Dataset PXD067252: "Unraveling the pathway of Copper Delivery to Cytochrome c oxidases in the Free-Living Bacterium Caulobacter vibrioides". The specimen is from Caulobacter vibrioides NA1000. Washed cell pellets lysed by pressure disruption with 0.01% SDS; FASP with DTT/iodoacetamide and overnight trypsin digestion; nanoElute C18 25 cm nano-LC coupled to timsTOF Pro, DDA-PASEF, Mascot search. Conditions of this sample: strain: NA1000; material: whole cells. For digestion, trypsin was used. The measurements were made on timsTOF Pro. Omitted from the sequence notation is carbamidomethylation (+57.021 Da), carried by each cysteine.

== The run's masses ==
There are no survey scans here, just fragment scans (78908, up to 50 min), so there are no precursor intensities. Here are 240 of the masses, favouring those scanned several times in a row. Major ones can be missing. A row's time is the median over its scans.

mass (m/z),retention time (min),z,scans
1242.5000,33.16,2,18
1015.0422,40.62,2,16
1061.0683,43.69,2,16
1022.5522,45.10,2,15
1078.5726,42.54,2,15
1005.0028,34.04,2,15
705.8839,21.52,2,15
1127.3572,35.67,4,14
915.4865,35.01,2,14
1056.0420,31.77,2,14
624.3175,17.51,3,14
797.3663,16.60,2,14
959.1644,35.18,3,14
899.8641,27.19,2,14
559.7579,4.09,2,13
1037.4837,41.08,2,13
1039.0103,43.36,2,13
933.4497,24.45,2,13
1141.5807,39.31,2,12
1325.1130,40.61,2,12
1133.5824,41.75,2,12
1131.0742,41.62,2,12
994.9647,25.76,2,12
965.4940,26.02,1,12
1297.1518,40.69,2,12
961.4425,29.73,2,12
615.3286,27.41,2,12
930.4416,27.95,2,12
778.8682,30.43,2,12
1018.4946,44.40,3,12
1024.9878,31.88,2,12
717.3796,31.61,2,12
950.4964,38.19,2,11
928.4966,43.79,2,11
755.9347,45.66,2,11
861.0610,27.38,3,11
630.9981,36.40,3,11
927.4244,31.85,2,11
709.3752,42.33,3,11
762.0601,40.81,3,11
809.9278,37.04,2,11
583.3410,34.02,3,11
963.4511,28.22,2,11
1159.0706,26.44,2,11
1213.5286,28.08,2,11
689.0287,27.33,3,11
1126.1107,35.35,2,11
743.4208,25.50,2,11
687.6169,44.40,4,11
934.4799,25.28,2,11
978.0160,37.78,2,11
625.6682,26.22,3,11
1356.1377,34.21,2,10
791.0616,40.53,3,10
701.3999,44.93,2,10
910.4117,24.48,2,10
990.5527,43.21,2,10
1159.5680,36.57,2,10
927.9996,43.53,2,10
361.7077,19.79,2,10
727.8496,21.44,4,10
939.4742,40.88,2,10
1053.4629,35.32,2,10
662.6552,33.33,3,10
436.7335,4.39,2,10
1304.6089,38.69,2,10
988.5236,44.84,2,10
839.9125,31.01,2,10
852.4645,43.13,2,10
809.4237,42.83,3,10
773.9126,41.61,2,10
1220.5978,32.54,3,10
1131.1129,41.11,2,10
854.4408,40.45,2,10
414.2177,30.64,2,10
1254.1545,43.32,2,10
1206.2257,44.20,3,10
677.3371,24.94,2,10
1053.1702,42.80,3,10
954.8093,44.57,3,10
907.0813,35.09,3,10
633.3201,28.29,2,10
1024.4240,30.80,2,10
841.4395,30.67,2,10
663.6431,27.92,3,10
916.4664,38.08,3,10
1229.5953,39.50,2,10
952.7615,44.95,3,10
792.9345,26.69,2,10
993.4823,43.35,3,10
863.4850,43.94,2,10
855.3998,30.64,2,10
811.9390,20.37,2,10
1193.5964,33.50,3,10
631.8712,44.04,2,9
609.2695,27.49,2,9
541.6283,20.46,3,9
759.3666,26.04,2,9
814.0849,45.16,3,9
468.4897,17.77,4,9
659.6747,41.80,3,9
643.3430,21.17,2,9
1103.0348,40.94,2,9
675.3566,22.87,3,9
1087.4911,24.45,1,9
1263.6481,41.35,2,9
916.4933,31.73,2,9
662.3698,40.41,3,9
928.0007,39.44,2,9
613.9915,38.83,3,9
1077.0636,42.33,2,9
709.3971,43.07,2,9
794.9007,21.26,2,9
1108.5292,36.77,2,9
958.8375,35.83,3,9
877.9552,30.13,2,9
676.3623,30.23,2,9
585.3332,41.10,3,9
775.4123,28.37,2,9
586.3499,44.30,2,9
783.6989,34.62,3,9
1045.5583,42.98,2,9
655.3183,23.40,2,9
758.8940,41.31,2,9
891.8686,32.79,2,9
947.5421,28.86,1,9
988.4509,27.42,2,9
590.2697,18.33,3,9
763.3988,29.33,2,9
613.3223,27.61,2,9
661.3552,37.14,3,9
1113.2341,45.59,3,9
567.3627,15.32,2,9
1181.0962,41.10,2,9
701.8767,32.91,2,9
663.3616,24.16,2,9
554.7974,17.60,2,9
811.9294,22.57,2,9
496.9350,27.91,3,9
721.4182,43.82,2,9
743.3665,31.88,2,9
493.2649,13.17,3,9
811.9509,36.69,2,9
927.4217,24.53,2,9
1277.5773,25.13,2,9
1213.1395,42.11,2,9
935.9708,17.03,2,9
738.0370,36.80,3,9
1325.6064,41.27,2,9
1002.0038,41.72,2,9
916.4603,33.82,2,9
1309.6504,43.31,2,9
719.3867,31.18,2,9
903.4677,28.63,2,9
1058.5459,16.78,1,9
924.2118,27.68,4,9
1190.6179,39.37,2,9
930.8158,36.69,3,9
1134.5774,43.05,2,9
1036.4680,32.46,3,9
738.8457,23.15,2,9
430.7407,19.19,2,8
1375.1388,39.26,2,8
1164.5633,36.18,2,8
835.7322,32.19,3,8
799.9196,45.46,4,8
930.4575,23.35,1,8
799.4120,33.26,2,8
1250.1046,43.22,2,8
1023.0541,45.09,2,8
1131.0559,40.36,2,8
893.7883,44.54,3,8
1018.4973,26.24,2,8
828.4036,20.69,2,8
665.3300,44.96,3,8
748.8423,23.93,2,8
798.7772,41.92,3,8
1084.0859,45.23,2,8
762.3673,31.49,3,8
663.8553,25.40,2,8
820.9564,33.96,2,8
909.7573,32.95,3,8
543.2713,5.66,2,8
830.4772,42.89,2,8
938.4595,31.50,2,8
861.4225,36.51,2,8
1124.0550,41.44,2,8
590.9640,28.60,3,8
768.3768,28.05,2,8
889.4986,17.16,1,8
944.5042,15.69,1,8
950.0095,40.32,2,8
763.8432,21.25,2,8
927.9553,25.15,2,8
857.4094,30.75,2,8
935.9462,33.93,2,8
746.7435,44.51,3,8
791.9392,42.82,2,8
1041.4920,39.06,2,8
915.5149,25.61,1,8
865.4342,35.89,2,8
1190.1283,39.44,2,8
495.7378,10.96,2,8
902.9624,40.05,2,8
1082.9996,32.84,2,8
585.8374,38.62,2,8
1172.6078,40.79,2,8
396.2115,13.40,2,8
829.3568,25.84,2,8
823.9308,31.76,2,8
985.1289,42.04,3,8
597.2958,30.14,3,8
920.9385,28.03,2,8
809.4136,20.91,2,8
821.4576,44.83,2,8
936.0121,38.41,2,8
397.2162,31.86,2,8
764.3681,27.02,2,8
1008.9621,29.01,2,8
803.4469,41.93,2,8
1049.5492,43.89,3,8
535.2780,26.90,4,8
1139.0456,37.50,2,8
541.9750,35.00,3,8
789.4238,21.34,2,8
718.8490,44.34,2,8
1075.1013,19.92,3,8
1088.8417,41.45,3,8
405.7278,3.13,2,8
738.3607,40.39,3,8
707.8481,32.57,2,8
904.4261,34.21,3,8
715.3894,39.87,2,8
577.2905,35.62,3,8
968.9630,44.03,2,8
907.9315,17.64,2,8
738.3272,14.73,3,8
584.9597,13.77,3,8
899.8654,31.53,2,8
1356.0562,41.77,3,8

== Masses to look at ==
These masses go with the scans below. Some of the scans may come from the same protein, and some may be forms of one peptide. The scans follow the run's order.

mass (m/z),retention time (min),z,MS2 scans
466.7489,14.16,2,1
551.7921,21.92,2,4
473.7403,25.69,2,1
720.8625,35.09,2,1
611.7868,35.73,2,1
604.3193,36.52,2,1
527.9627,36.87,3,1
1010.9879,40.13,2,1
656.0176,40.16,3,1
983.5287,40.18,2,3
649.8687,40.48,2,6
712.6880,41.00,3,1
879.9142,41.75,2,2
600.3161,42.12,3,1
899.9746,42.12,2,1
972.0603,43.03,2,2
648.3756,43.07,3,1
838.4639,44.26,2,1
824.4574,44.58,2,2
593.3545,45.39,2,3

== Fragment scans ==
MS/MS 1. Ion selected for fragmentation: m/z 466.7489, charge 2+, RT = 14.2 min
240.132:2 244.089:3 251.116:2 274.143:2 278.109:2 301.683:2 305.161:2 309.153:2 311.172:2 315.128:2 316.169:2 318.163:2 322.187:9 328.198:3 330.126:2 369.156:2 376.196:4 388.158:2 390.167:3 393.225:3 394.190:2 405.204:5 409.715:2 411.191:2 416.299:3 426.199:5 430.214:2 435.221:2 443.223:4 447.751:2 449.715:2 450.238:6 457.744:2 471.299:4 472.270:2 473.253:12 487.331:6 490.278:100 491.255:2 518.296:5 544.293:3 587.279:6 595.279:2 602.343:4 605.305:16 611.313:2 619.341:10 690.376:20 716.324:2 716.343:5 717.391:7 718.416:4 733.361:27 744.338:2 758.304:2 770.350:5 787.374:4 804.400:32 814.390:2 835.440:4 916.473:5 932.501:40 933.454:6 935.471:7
Matches:
#1 KAQDPAFR (0.99)
Protein: FkbM methyltransferase family protein (CCNA_01165, A0A0H3C7G3)
Assigned peaks: y4 (490.278) | precursor (932.501) | y7 (804.400) | y6 (733.361) | y5 (605.305) | y4-NH3 (473.253) | y2 (322.187) | y6-NH3 (716.343) | b4-NH3 (426.199) | y7-NH3 (787.374) | b4 (443.223) | y3-NH3 (376.196) | y3 (393.225) | b3 (328.198) | y2-NH3 (305.161) | b3-NH3 (311.172) | y4-H2O (472.270) | b6 (611.313) | precursor-H2O++ (457.744) | int AQD (315.128) | y7-NH3++ (394.190)

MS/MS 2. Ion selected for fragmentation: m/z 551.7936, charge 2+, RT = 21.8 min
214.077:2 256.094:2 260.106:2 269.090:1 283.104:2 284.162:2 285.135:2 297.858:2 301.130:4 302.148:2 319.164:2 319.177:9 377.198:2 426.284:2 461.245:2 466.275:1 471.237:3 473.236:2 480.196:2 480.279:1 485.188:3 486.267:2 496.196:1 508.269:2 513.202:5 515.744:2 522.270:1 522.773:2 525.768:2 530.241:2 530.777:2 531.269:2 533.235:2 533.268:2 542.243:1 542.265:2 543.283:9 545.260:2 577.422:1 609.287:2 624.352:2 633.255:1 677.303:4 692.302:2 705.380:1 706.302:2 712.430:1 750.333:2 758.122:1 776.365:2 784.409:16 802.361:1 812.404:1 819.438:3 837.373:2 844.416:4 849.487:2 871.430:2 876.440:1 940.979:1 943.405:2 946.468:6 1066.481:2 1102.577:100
Matches:
#1 RAVVGWDSGR (0.99)
Protein: DNA repair protein RadA (radA, A0A0H3C7A4)
Assigned peaks: precursor (1102.577) | b7 (784.409) | y3 (319.177) | precursor-NH3++ (543.283) | y9 (946.468) | y6 (677.303) | b4 (426.284) | b8 (871.430) | y3-NH3 (302.148) | y7 (776.365) | b5-NH3 (466.275)

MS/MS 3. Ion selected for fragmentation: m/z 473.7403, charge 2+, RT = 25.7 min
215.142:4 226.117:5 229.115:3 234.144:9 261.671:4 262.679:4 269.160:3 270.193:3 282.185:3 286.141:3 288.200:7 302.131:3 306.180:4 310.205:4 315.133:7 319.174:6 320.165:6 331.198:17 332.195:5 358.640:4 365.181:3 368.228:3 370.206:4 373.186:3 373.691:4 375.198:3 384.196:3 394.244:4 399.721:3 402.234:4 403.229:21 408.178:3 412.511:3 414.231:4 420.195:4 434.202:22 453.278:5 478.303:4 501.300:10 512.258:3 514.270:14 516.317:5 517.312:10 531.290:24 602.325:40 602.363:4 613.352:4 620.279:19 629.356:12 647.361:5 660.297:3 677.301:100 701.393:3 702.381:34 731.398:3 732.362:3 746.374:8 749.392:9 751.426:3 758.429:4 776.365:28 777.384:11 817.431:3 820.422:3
Relative to scan 2, this peptide measures about 156.11 Da lighter. Shared peaks include that scan's y3, y6 and y7.
Matches:
#1 AVVGWDSGR (0.99)
Protein: DNA repair protein RadA (radA, A0A0H3C7A4)
Assigned peaks: y6 (677.301) | y7 (776.365) | y4 (434.202) | y5 (620.279) | y3 (319.174) | y5-NH3++ (302.131)

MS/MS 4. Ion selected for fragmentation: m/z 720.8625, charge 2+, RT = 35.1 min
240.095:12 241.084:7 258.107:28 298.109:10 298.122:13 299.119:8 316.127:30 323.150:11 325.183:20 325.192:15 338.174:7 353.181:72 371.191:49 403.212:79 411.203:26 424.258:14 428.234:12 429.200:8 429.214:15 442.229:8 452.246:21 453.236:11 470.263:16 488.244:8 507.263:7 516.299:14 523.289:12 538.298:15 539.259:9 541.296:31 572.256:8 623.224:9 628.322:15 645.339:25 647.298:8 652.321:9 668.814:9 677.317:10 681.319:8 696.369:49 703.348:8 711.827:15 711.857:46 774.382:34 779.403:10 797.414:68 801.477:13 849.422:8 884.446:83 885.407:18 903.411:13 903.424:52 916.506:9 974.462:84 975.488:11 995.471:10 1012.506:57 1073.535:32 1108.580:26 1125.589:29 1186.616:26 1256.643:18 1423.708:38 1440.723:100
Matches:
#1 EWLQSTGTSLYR (0.99)
Protein: FkbM methyltransferase family protein (CCNA_01165, A0A0H3C7G3)
Assigned peaks: y8 (884.446) | y7 (797.414) | y9 (1012.506) | b8 (903.424) | y6 (696.369) | precursor-H2O++ (711.857) | b2 (316.127) | y10 (1125.589) | b3-H2O (411.203) | b8-H2O (885.407) | b3 (429.214) | y4 (538.298) | b2-H2O (298.122) | y7-H2O (779.403) | y9-NH3 (995.471) | b4-H2O (539.259)

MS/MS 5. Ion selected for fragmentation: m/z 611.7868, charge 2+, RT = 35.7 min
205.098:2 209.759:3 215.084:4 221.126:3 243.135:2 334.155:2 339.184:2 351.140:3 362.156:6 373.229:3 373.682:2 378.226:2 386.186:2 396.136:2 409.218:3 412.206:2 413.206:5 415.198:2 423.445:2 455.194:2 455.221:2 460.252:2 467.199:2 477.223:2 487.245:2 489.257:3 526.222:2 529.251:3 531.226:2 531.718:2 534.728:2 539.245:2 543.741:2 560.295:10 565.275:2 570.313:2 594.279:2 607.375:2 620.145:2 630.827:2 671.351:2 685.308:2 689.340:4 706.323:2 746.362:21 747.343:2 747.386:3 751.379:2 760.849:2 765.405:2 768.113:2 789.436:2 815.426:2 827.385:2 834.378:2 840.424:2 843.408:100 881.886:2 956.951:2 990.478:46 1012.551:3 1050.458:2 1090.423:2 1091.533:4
Matches:
#1 MTFPGEAQWR (0.99)
Protein: FkbM methyltransferase family protein (CCNA_01165, A0A0H3C7G3)
Assigned peaks: y7 (843.408) | y8 (990.478) | y6 (746.362) | y4 (560.295) | b3-H2O (362.156) | y7-H2O++ (413.206) | y5 (689.340) | b2-H2O (215.084) | y9 (1091.533) | y3 (489.257) | y6++ (373.682) | b4 (477.223) | int AQW (386.186) | a2 (205.098)

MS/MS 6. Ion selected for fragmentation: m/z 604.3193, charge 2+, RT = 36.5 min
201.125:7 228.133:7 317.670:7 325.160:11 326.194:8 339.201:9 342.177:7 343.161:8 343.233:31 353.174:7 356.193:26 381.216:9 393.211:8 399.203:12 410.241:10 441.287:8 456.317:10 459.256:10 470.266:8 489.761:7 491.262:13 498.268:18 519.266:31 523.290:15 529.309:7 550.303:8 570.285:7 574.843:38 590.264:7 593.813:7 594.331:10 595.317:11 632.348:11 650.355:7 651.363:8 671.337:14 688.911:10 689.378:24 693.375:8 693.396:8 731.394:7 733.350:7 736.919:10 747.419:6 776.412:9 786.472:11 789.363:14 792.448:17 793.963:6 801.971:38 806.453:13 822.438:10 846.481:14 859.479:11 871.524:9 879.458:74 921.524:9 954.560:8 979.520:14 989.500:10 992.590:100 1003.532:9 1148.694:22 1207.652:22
Matches:
#1 FGGSGLGLAICR (0.90)
Protein: Sensory/regulatory protein RpfC (CCNA_03326, A0A0H3CC19)
Assigned peaks: b6 (519.266) | y6 (689.378) | a6 (491.262) | y8 (859.479) | precursor-H2O++ (595.317) | y5 (632.348) | y10 (1003.532)

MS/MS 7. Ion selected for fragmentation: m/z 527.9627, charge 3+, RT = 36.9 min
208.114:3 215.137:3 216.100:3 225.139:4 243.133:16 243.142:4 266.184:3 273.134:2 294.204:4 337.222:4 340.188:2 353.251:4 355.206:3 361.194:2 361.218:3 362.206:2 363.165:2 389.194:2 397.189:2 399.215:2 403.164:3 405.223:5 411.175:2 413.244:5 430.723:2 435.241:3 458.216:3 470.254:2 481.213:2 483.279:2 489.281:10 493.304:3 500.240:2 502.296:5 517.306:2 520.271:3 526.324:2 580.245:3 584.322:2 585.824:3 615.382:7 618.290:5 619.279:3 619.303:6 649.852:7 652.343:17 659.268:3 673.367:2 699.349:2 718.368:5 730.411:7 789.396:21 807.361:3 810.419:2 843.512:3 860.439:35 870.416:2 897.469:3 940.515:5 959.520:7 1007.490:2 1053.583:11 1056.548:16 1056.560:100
Matches:
#1 GLIEIPVAHYQSVR (0.99)
Protein: FkbM methyltransferase family protein (CCNA_01165, A0A0H3C7G3)
Assigned peaks: y9 (1056.560) | y7 (860.439) | y6 (789.396) | y5 (652.343) | int IE (243.133) | y4 (489.281) | y8 (959.520) | y11++ (649.852) | int PVAH (405.223) | b4 (413.244) | y9-NH3++ (520.271) | int QS (216.100) | b3-H2O (266.184) | y3 (361.218) | int IE-CO (215.137) | b5 (526.324) | y7++ (430.723) | int EIP (340.188)

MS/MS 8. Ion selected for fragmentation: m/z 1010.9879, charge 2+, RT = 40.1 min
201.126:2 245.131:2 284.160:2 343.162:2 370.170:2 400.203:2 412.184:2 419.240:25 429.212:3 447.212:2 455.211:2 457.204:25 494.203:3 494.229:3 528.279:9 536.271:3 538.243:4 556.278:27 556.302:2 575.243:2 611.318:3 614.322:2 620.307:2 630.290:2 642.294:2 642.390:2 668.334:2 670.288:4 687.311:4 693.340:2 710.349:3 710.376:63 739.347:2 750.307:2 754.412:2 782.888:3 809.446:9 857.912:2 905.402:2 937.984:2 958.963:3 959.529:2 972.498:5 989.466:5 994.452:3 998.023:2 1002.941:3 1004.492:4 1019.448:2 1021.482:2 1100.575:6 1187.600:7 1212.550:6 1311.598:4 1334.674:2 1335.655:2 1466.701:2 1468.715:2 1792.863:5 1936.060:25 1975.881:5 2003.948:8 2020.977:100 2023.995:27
Matches:
#1 DINNVMFSQYVPGHPFR (0.99)
Protein: FkbM methyltransferase family protein (CCNA_01165, A0A0H3C7G3)
Assigned peaks: precursor (2020.977) | y6 (710.376) | b5 (556.278) | y3 (419.240) | b4 (457.204) | y7 (809.446) | a5 (528.279) | y10 (1187.600) | b10 (1212.550) | y9 (1100.575) | y15 (1792.863) | y8 (972.498) | b11 (1311.598) | b6 (687.311) | b6-NH3 (670.288) | a4 (429.212) | y13++ (782.888) | y4 (556.302) | y11 (1334.674) | int PF (245.131) | a2 (201.126) | y6-NH3 (693.340) | b3 (343.162)

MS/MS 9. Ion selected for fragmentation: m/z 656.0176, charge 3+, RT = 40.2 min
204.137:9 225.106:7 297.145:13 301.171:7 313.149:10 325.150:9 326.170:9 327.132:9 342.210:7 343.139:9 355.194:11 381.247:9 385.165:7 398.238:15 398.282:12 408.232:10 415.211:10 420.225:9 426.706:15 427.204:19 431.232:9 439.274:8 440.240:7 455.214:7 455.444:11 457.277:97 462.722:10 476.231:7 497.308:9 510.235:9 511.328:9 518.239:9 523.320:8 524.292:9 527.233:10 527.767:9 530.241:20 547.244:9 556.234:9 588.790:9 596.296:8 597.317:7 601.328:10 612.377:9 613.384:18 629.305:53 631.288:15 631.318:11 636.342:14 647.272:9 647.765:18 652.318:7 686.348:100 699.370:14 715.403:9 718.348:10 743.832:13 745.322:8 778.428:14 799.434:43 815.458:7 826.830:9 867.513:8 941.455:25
Matches:
#1 VCGGGVVPGSALLIGGDPGVGK (0.90)
Protein: DNA repair protein RadA (radA, A0A0H3C7A4)
Assigned peaks: y8 (686.348) | y5 (457.277) | b7 (629.305) | y9 (799.434) | b11 (941.455) | b6 (530.241) | int PGSA (313.149) | int GGDP (327.132) | y2 (204.137)

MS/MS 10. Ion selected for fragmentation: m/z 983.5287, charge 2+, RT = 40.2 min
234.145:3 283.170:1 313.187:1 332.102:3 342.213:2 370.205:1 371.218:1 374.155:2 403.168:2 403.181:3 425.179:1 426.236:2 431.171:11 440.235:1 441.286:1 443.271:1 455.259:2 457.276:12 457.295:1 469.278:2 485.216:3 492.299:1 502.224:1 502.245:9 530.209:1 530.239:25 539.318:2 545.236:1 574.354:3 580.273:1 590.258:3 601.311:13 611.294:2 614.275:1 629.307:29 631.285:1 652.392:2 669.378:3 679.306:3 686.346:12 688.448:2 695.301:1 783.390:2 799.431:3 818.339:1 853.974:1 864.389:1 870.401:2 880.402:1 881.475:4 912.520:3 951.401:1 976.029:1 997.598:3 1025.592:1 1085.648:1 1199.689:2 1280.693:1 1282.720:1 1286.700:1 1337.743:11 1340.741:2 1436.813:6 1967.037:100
The same neutral mass as scan 9, at another charge and at about the same time. Shared peaks include that scan's b6, b7, y5, y8 and y9.
Matches:
#1 VCGGGVVPGSALLIGGDPGVGK (0.99)
Protein: DNA repair protein RadA (radA, A0A0H3C7A4)
Assigned peaks: b7 (629.307) | b6 (530.239) | a7 (601.311) | y5 (457.276) | y8 (686.346) | b15 (1337.743) | b5 (431.171) | a6 (502.245) | y16 (1436.813) | y10 (912.520) | int CGGG (332.102) | y15++ (669.378) | y9 (799.431) | b7-H2O (611.294) | b4 (374.155) | b9 (783.390) | y4-H2O (342.213) | int PGSAL (426.236) | int PGSALL (539.318) | b10 (870.401) | b14 (1280.693) | y20++ (853.974) | y11 (1025.592) | int GGVV (313.187)

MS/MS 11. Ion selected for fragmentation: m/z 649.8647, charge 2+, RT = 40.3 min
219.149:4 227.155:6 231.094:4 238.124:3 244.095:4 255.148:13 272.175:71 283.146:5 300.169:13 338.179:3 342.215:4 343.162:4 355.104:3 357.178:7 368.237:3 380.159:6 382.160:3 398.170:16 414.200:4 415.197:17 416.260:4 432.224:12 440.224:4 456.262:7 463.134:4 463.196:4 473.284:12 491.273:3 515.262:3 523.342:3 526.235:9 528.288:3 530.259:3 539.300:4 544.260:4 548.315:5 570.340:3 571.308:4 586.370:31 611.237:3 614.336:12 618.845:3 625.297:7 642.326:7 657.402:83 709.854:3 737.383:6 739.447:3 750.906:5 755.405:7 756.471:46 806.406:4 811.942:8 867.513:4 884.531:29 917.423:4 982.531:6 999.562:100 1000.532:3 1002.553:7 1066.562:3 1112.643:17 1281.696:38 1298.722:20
Matches:
#1 WIDQVALNLAR (0.99)
Protein: FkbM methyltransferase family protein (CCNA_01165, A0A0H3C7G3)
Assigned peaks: y9 (999.562) | y6 (657.402) | a2 (272.175) | y7 (756.471) | y5 (586.370) | y8 (884.531) | precursor (1298.722) | b3 (415.197) | y10 (1112.643) | b2 (300.169) | y4 (473.284) | b4-NH3 (526.235) | b5-NH3 (625.297) | b5 (642.326) | int IDQ (357.178) | y4-NH3 (456.262) | y9-NH3 (982.531) | y10-NH3++ (548.315) | int DQV (343.162) | int DQ (244.095) | y3-NH3 (342.215) | int DQVA (414.200) | y8-NH3 (867.513) | y7-NH3 (739.447) | y9-H2O++ (491.273)

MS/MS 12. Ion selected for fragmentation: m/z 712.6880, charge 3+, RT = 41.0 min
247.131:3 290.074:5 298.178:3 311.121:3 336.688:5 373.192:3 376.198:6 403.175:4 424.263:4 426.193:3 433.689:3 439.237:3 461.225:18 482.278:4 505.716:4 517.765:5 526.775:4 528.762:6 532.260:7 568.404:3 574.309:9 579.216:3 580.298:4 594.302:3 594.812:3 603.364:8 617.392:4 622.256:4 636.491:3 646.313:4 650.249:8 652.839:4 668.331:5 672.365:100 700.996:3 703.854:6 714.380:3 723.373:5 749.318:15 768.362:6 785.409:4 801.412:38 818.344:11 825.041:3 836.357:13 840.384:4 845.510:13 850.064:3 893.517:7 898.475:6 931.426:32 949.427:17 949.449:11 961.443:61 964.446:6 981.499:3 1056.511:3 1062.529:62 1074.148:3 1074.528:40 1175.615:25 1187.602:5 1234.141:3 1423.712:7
Matches:
#1 YYHDAVSLILCEPLSAER (0.99)
Protein: FkbM methyltransferase family protein (CCNA_01165, A0A0H3C7G3)
Assigned peaks: y6 (672.365) | b9 (1062.529) | y8 (961.443) | y9 (1074.528) | y7 (801.412) | b8-H2O (931.426) | b10 (1175.615) | b6 (749.318) | b7 (836.357) | b8 (949.449) | b7-H2O (818.344) | b5 (650.249) | y9-H2O++ (528.762) | y10 (1187.602) | y6++ (336.688) | b11++ (668.331) | b4 (579.216) | y9-H2O (1056.511) | int PLS (298.178) | y10++ (594.302)

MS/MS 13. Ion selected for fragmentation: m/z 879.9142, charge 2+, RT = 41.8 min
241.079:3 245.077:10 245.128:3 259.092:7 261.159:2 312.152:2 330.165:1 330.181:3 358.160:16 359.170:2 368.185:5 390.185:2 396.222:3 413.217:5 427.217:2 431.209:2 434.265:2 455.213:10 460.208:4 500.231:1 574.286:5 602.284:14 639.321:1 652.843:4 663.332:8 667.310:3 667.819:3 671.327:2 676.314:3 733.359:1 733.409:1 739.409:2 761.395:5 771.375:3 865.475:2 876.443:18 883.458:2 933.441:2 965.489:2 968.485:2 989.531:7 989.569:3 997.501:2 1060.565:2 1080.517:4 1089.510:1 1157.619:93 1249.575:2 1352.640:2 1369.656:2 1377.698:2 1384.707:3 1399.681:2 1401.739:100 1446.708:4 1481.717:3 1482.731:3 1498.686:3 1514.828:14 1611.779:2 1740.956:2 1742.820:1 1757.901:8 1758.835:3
Matches:
#1 FLSLYHGFDTSTLEE (0.90)
Protein: FkbM methyltransferase family protein (CCNA_01165, A0A0H3C7G3)
Assigned peaks: y2-H2O (259.092) | b6 (761.395) | b9 (1080.517) | b12-H2O++ (676.314) | b13 (1482.731) | b3-H2O (330.181) | y13 (1498.686) | precursor (1758.835) | b14 (1611.779) | b12 (1369.656) | y3 (390.185) | b2 (261.159) | b8 (965.489) | a6 (733.409)
Probably co-isolated: DELPFPAINVNDSVTK (2+, m/z 879.95): b2 (245.077) | b3 (358.160) | y4 (434.265) | b4 (455.213) | b5 (602.284) | y6 (663.332) | y8 (876.443) | b8 (883.458) | y9 (989.531) | b9 (997.501) | y10 (1060.565) | y11 (1157.619) | y13 (1401.739) | y14 (1514.828)

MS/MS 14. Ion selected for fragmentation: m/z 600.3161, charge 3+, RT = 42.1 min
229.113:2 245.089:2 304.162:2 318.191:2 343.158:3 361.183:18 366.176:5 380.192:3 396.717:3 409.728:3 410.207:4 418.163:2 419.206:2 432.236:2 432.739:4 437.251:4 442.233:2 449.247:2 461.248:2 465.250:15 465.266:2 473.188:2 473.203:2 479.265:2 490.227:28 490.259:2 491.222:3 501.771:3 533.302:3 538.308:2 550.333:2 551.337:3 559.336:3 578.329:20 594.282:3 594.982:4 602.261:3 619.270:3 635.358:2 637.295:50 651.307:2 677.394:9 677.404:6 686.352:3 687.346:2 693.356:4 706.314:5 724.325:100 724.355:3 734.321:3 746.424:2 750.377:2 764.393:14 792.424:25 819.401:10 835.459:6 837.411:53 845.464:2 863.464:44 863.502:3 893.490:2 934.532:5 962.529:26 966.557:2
Matches:
#1 VVEHLVDAVLSFEGER (0.99)
Protein: DNA repair protein RadA (radA, A0A0H3C7A4)
Assigned peaks: y6 (724.325) | y7 (837.411) | y5 (637.295) | b8 (863.464) | y4 (490.227) | b9 (962.529) | b7 (792.424) | b5 (578.329) | y3 (361.183) | b4 (465.250) | y7-H2O (819.401) | b6 (677.394) | y6-H2O (706.314) | a9 (934.532) | int VEH (366.176) | a4 (437.251) | y7-H2O++ (410.207) | b7++ (396.717) | int EHL (380.192) | int VEHL (479.265) | a5 (550.333) | y2 (304.162) | y7++ (419.206) | b8++ (432.236) | b10++ (538.308) | y4-NH3 (473.203)

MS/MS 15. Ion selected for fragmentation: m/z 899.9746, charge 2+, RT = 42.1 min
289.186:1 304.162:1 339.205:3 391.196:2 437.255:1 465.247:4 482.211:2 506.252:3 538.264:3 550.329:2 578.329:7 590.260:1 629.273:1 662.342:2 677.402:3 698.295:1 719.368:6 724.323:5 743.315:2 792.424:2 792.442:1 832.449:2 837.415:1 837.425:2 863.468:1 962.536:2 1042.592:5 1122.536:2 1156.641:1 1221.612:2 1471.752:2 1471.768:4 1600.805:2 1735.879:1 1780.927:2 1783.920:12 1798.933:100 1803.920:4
The same neutral mass as scan 14, at another charge and at about the same time. Recurring here: that scan's b5, b6, b7, b8, b9, y2, y6 and y7.
Matches:
#1 VVEHLVDAVLSFEGER (0.99)
Protein: DNA repair protein RadA (radA, A0A0H3C7A4)
Assigned peaks: precursor (1798.933) | b5 (578.329) | y6 (724.323) | b4 (465.247) | b6 (677.402) | y10 (1122.536) | y13 (1471.752) | b7 (792.424) | y11 (1221.612) | y14 (1600.805) | b9 (962.536) | y7 (837.415) | y2 (304.162) | b8 (863.468)

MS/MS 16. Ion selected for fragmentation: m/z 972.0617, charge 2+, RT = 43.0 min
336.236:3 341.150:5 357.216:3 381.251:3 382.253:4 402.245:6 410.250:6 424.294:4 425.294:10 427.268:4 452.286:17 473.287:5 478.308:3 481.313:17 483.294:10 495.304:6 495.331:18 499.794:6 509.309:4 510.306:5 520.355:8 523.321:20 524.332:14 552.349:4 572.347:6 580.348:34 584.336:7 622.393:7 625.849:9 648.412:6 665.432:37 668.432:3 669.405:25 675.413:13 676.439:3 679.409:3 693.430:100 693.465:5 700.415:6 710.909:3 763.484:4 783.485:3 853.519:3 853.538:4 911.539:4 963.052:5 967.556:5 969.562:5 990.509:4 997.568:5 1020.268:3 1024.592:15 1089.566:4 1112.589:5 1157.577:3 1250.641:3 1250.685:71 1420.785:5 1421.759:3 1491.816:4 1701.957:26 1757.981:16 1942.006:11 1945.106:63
Matches:
#1 ALGPLAGLPEGGGALPVAGVAR (0.99)
Protein: DNA repair protein RadA (radA, A0A0H3C7A4)
Assigned peaks: b8 (693.430) | y14 (1250.685) | a8 (665.432) | b7 (580.348) | y19 (1701.957) | y7 (669.405) | b6 (523.321) | a6 (495.331) | b5 (452.286) | y12 (1024.592) | b8-H2O (675.413) | y14++ (625.849) | y4 (402.245) | y6 (572.347) | precursor-H2O++ (963.052) | y5 (473.287) | y11 (967.556) | y16 (1420.785) | y17 (1491.816) | a5 (424.294) | a7 (552.349) | int LGPL (381.251) | y9 (853.519) | y16++ (710.909)

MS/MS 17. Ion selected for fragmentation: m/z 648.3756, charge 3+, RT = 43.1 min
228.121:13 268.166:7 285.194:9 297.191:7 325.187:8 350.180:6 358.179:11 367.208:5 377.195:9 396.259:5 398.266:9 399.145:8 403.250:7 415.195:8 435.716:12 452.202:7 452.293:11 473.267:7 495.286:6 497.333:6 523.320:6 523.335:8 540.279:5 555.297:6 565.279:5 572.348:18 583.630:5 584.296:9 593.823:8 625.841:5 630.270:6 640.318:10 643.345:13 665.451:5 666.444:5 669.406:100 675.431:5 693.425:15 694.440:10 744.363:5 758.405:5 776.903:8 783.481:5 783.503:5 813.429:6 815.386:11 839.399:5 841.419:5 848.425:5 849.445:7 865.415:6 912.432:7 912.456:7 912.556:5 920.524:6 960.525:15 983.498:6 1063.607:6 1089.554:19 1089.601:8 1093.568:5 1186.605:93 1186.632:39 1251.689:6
The same neutral mass as scan 16, in a different charge state and at about the same time. Recurring here: that scan's b6, b8, y6, y7 and y14++.
Matches:
#1 ALGPLAGLPEGGGALPVAGVAR (0.60)
Protein: DNA repair protein RadA (radA, A0A0H3C7A4), if the peptide is right
Assigned peaks: y7 (669.406) | y6 (572.348) | b8 (693.425) | int PVAG (325.187) | int LGP (268.166) | int PVAGVA (495.286) | b6 (523.320) | y14++ (625.841)

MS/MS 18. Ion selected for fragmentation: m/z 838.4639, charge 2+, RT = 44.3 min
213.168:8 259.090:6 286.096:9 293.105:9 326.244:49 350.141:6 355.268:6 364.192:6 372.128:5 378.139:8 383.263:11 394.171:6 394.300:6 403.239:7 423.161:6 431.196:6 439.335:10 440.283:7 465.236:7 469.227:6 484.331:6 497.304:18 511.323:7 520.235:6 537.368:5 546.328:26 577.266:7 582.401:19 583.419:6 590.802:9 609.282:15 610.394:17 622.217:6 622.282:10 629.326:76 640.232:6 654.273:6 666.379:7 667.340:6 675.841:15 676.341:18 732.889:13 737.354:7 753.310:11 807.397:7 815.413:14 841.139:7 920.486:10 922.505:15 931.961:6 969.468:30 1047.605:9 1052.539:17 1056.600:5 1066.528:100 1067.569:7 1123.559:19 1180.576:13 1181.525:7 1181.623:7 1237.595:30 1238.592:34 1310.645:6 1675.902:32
Matches:
#1 VLLIGGGPPGWPEDLR (0.99)
Protein: FkbM methyltransferase family protein (CCNA_01165, A0A0H3C7G3)
Assigned peaks: y9 (1066.528) | y5 (629.326) | b3 (326.244) | y12 M+1 (1238.592) | y12 (1237.595) | y8 (969.468) | y10 (1123.559) | a7 (582.401) | y13++ M+1 (676.341) | b7 (610.394) | y13++ (675.841) | y6 (815.413) | y11 (1180.576) | b4 (439.335) | y11++ (590.802) | b11 (1047.605) | y13-NH3++ (667.340)

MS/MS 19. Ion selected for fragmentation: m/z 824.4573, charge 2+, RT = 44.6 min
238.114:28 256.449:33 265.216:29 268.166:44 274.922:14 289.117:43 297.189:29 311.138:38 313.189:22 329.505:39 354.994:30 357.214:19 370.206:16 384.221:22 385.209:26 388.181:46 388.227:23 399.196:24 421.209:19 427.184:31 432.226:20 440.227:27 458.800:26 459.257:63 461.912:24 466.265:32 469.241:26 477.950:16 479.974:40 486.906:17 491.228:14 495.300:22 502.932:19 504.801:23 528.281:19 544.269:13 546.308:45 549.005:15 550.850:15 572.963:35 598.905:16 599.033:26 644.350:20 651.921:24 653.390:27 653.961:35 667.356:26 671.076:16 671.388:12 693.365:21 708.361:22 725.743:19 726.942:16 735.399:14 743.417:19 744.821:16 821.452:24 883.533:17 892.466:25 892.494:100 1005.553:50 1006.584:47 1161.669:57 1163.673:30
Matches:
#1 SSVGGVGVLALYLQER (0.99)
Protein: Conserved hypothetical membrane protein (CCNA_01102, A0A0H3C757)
Assigned peaks: y7 (892.494) | y10 (1161.669) | y8 (1005.553) | b5 (388.181) | b6-H2O (469.241) | y6 (821.452) | int VGGV (313.189) | y5 (708.361) | y3 (432.226) | y4-NH3 (528.281) | b7 (544.269)

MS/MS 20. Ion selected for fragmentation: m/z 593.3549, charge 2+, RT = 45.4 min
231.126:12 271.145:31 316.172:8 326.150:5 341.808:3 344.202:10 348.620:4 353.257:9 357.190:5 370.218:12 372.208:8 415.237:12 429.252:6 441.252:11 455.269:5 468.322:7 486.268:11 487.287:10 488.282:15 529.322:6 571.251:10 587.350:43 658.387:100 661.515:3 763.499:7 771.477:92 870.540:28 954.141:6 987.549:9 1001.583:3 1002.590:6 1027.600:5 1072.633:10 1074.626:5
Matches:
#1 LAMVLAVLEAR (0.99)
Protein: DNA repair protein RadA (radA, A0A0H3C7A4)
Assigned peaks: y6 (658.387) | y7 (771.477) | y5 (587.350) | y8 (870.540) | y4 (488.282) | b4 (415.237) | int MVL (344.202) | b3 (316.172) | y3-H2O (357.190) | y9 (1001.583)

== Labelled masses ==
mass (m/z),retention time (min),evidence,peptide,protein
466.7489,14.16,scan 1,KAQDPAFR,FkbM methyltransferase family protein (A0A0H3C7G3)
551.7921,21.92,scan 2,RAVVGWDSGR,radA
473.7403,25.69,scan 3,AVVGWDSGR,radA
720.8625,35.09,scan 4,EWLQSTGTSLYR,FkbM methyltransferase family protein (A0A0H3C7G3)
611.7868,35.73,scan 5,MTFPGEAQWR,FkbM methyltransferase family protein (A0A0H3C7G3)
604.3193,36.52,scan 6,FGGSGLGLAICR,Sensory/regulatory protein RpfC (A0A0H3CC19)
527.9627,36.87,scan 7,GLIEIPVAHYQSVR,FkbM methyltransferase family protein (A0A0H3C7G3)
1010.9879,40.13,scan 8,DINNVMFSQYVPGHPFR,FkbM methyltransferase family protein (A0A0H3C7G3)
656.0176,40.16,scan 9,VCGGGVVPGSALLIGGDPGVGK,radA
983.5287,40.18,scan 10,VCGGGVVPGSALLIGGDPGVGK,radA
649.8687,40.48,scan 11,WIDQVALNLAR,FkbM methyltransferase family protein (A0A0H3C7G3)
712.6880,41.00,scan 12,YYHDAVSLILCEPLSAER,FkbM methyltransferase family protein (A0A0H3C7G3)
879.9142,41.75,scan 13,FLSLYHGFDTSTLEE,FkbM methyltransferase family protein (A0A0H3C7G3)
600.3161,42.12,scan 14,VVEHLVDAVLSFEGER,radA
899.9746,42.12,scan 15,VVEHLVDAVLSFEGER,radA
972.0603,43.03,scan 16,ALGPLAGLPEGGGALPVAGVAR,radA
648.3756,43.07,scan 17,ALGPLAGLPEGGGALPVAGVAR (uncertain),"radA, if the peptide is right"
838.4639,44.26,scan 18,VLLIGGGPPGWPEDLR,FkbM methyltransferase family protein (A0A0H3C7G3)
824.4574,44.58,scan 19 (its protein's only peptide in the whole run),SSVGGVGVLALYLQER,Conserved hypothetical membrane protein (A0A0H3C757) (rests on one peptide)
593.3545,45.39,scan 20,LAMVLAVLEAR,radA

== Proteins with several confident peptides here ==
- Scans 1, 4, 5, 7, 8, 11, 12, 13 and 18: 9 peptides of FkbM methyltransferase family protein (CCNA_01165, A0A0H3C7G3). These scans cover residues 87-98, 240-263, 373-382, 469-486, 647-660, 751-761 and 781-812 of its 812 residues.
- Scans 2, 3, 9, 10, 14, 15, 16 and 20: 6 peptides of DNA repair protein RadA (radA, A0A0H3C7A4). These scans cover residues 81-102, 227-242, 323-343 and 422-443 of its 460 residues. Scan 17 may belong here too.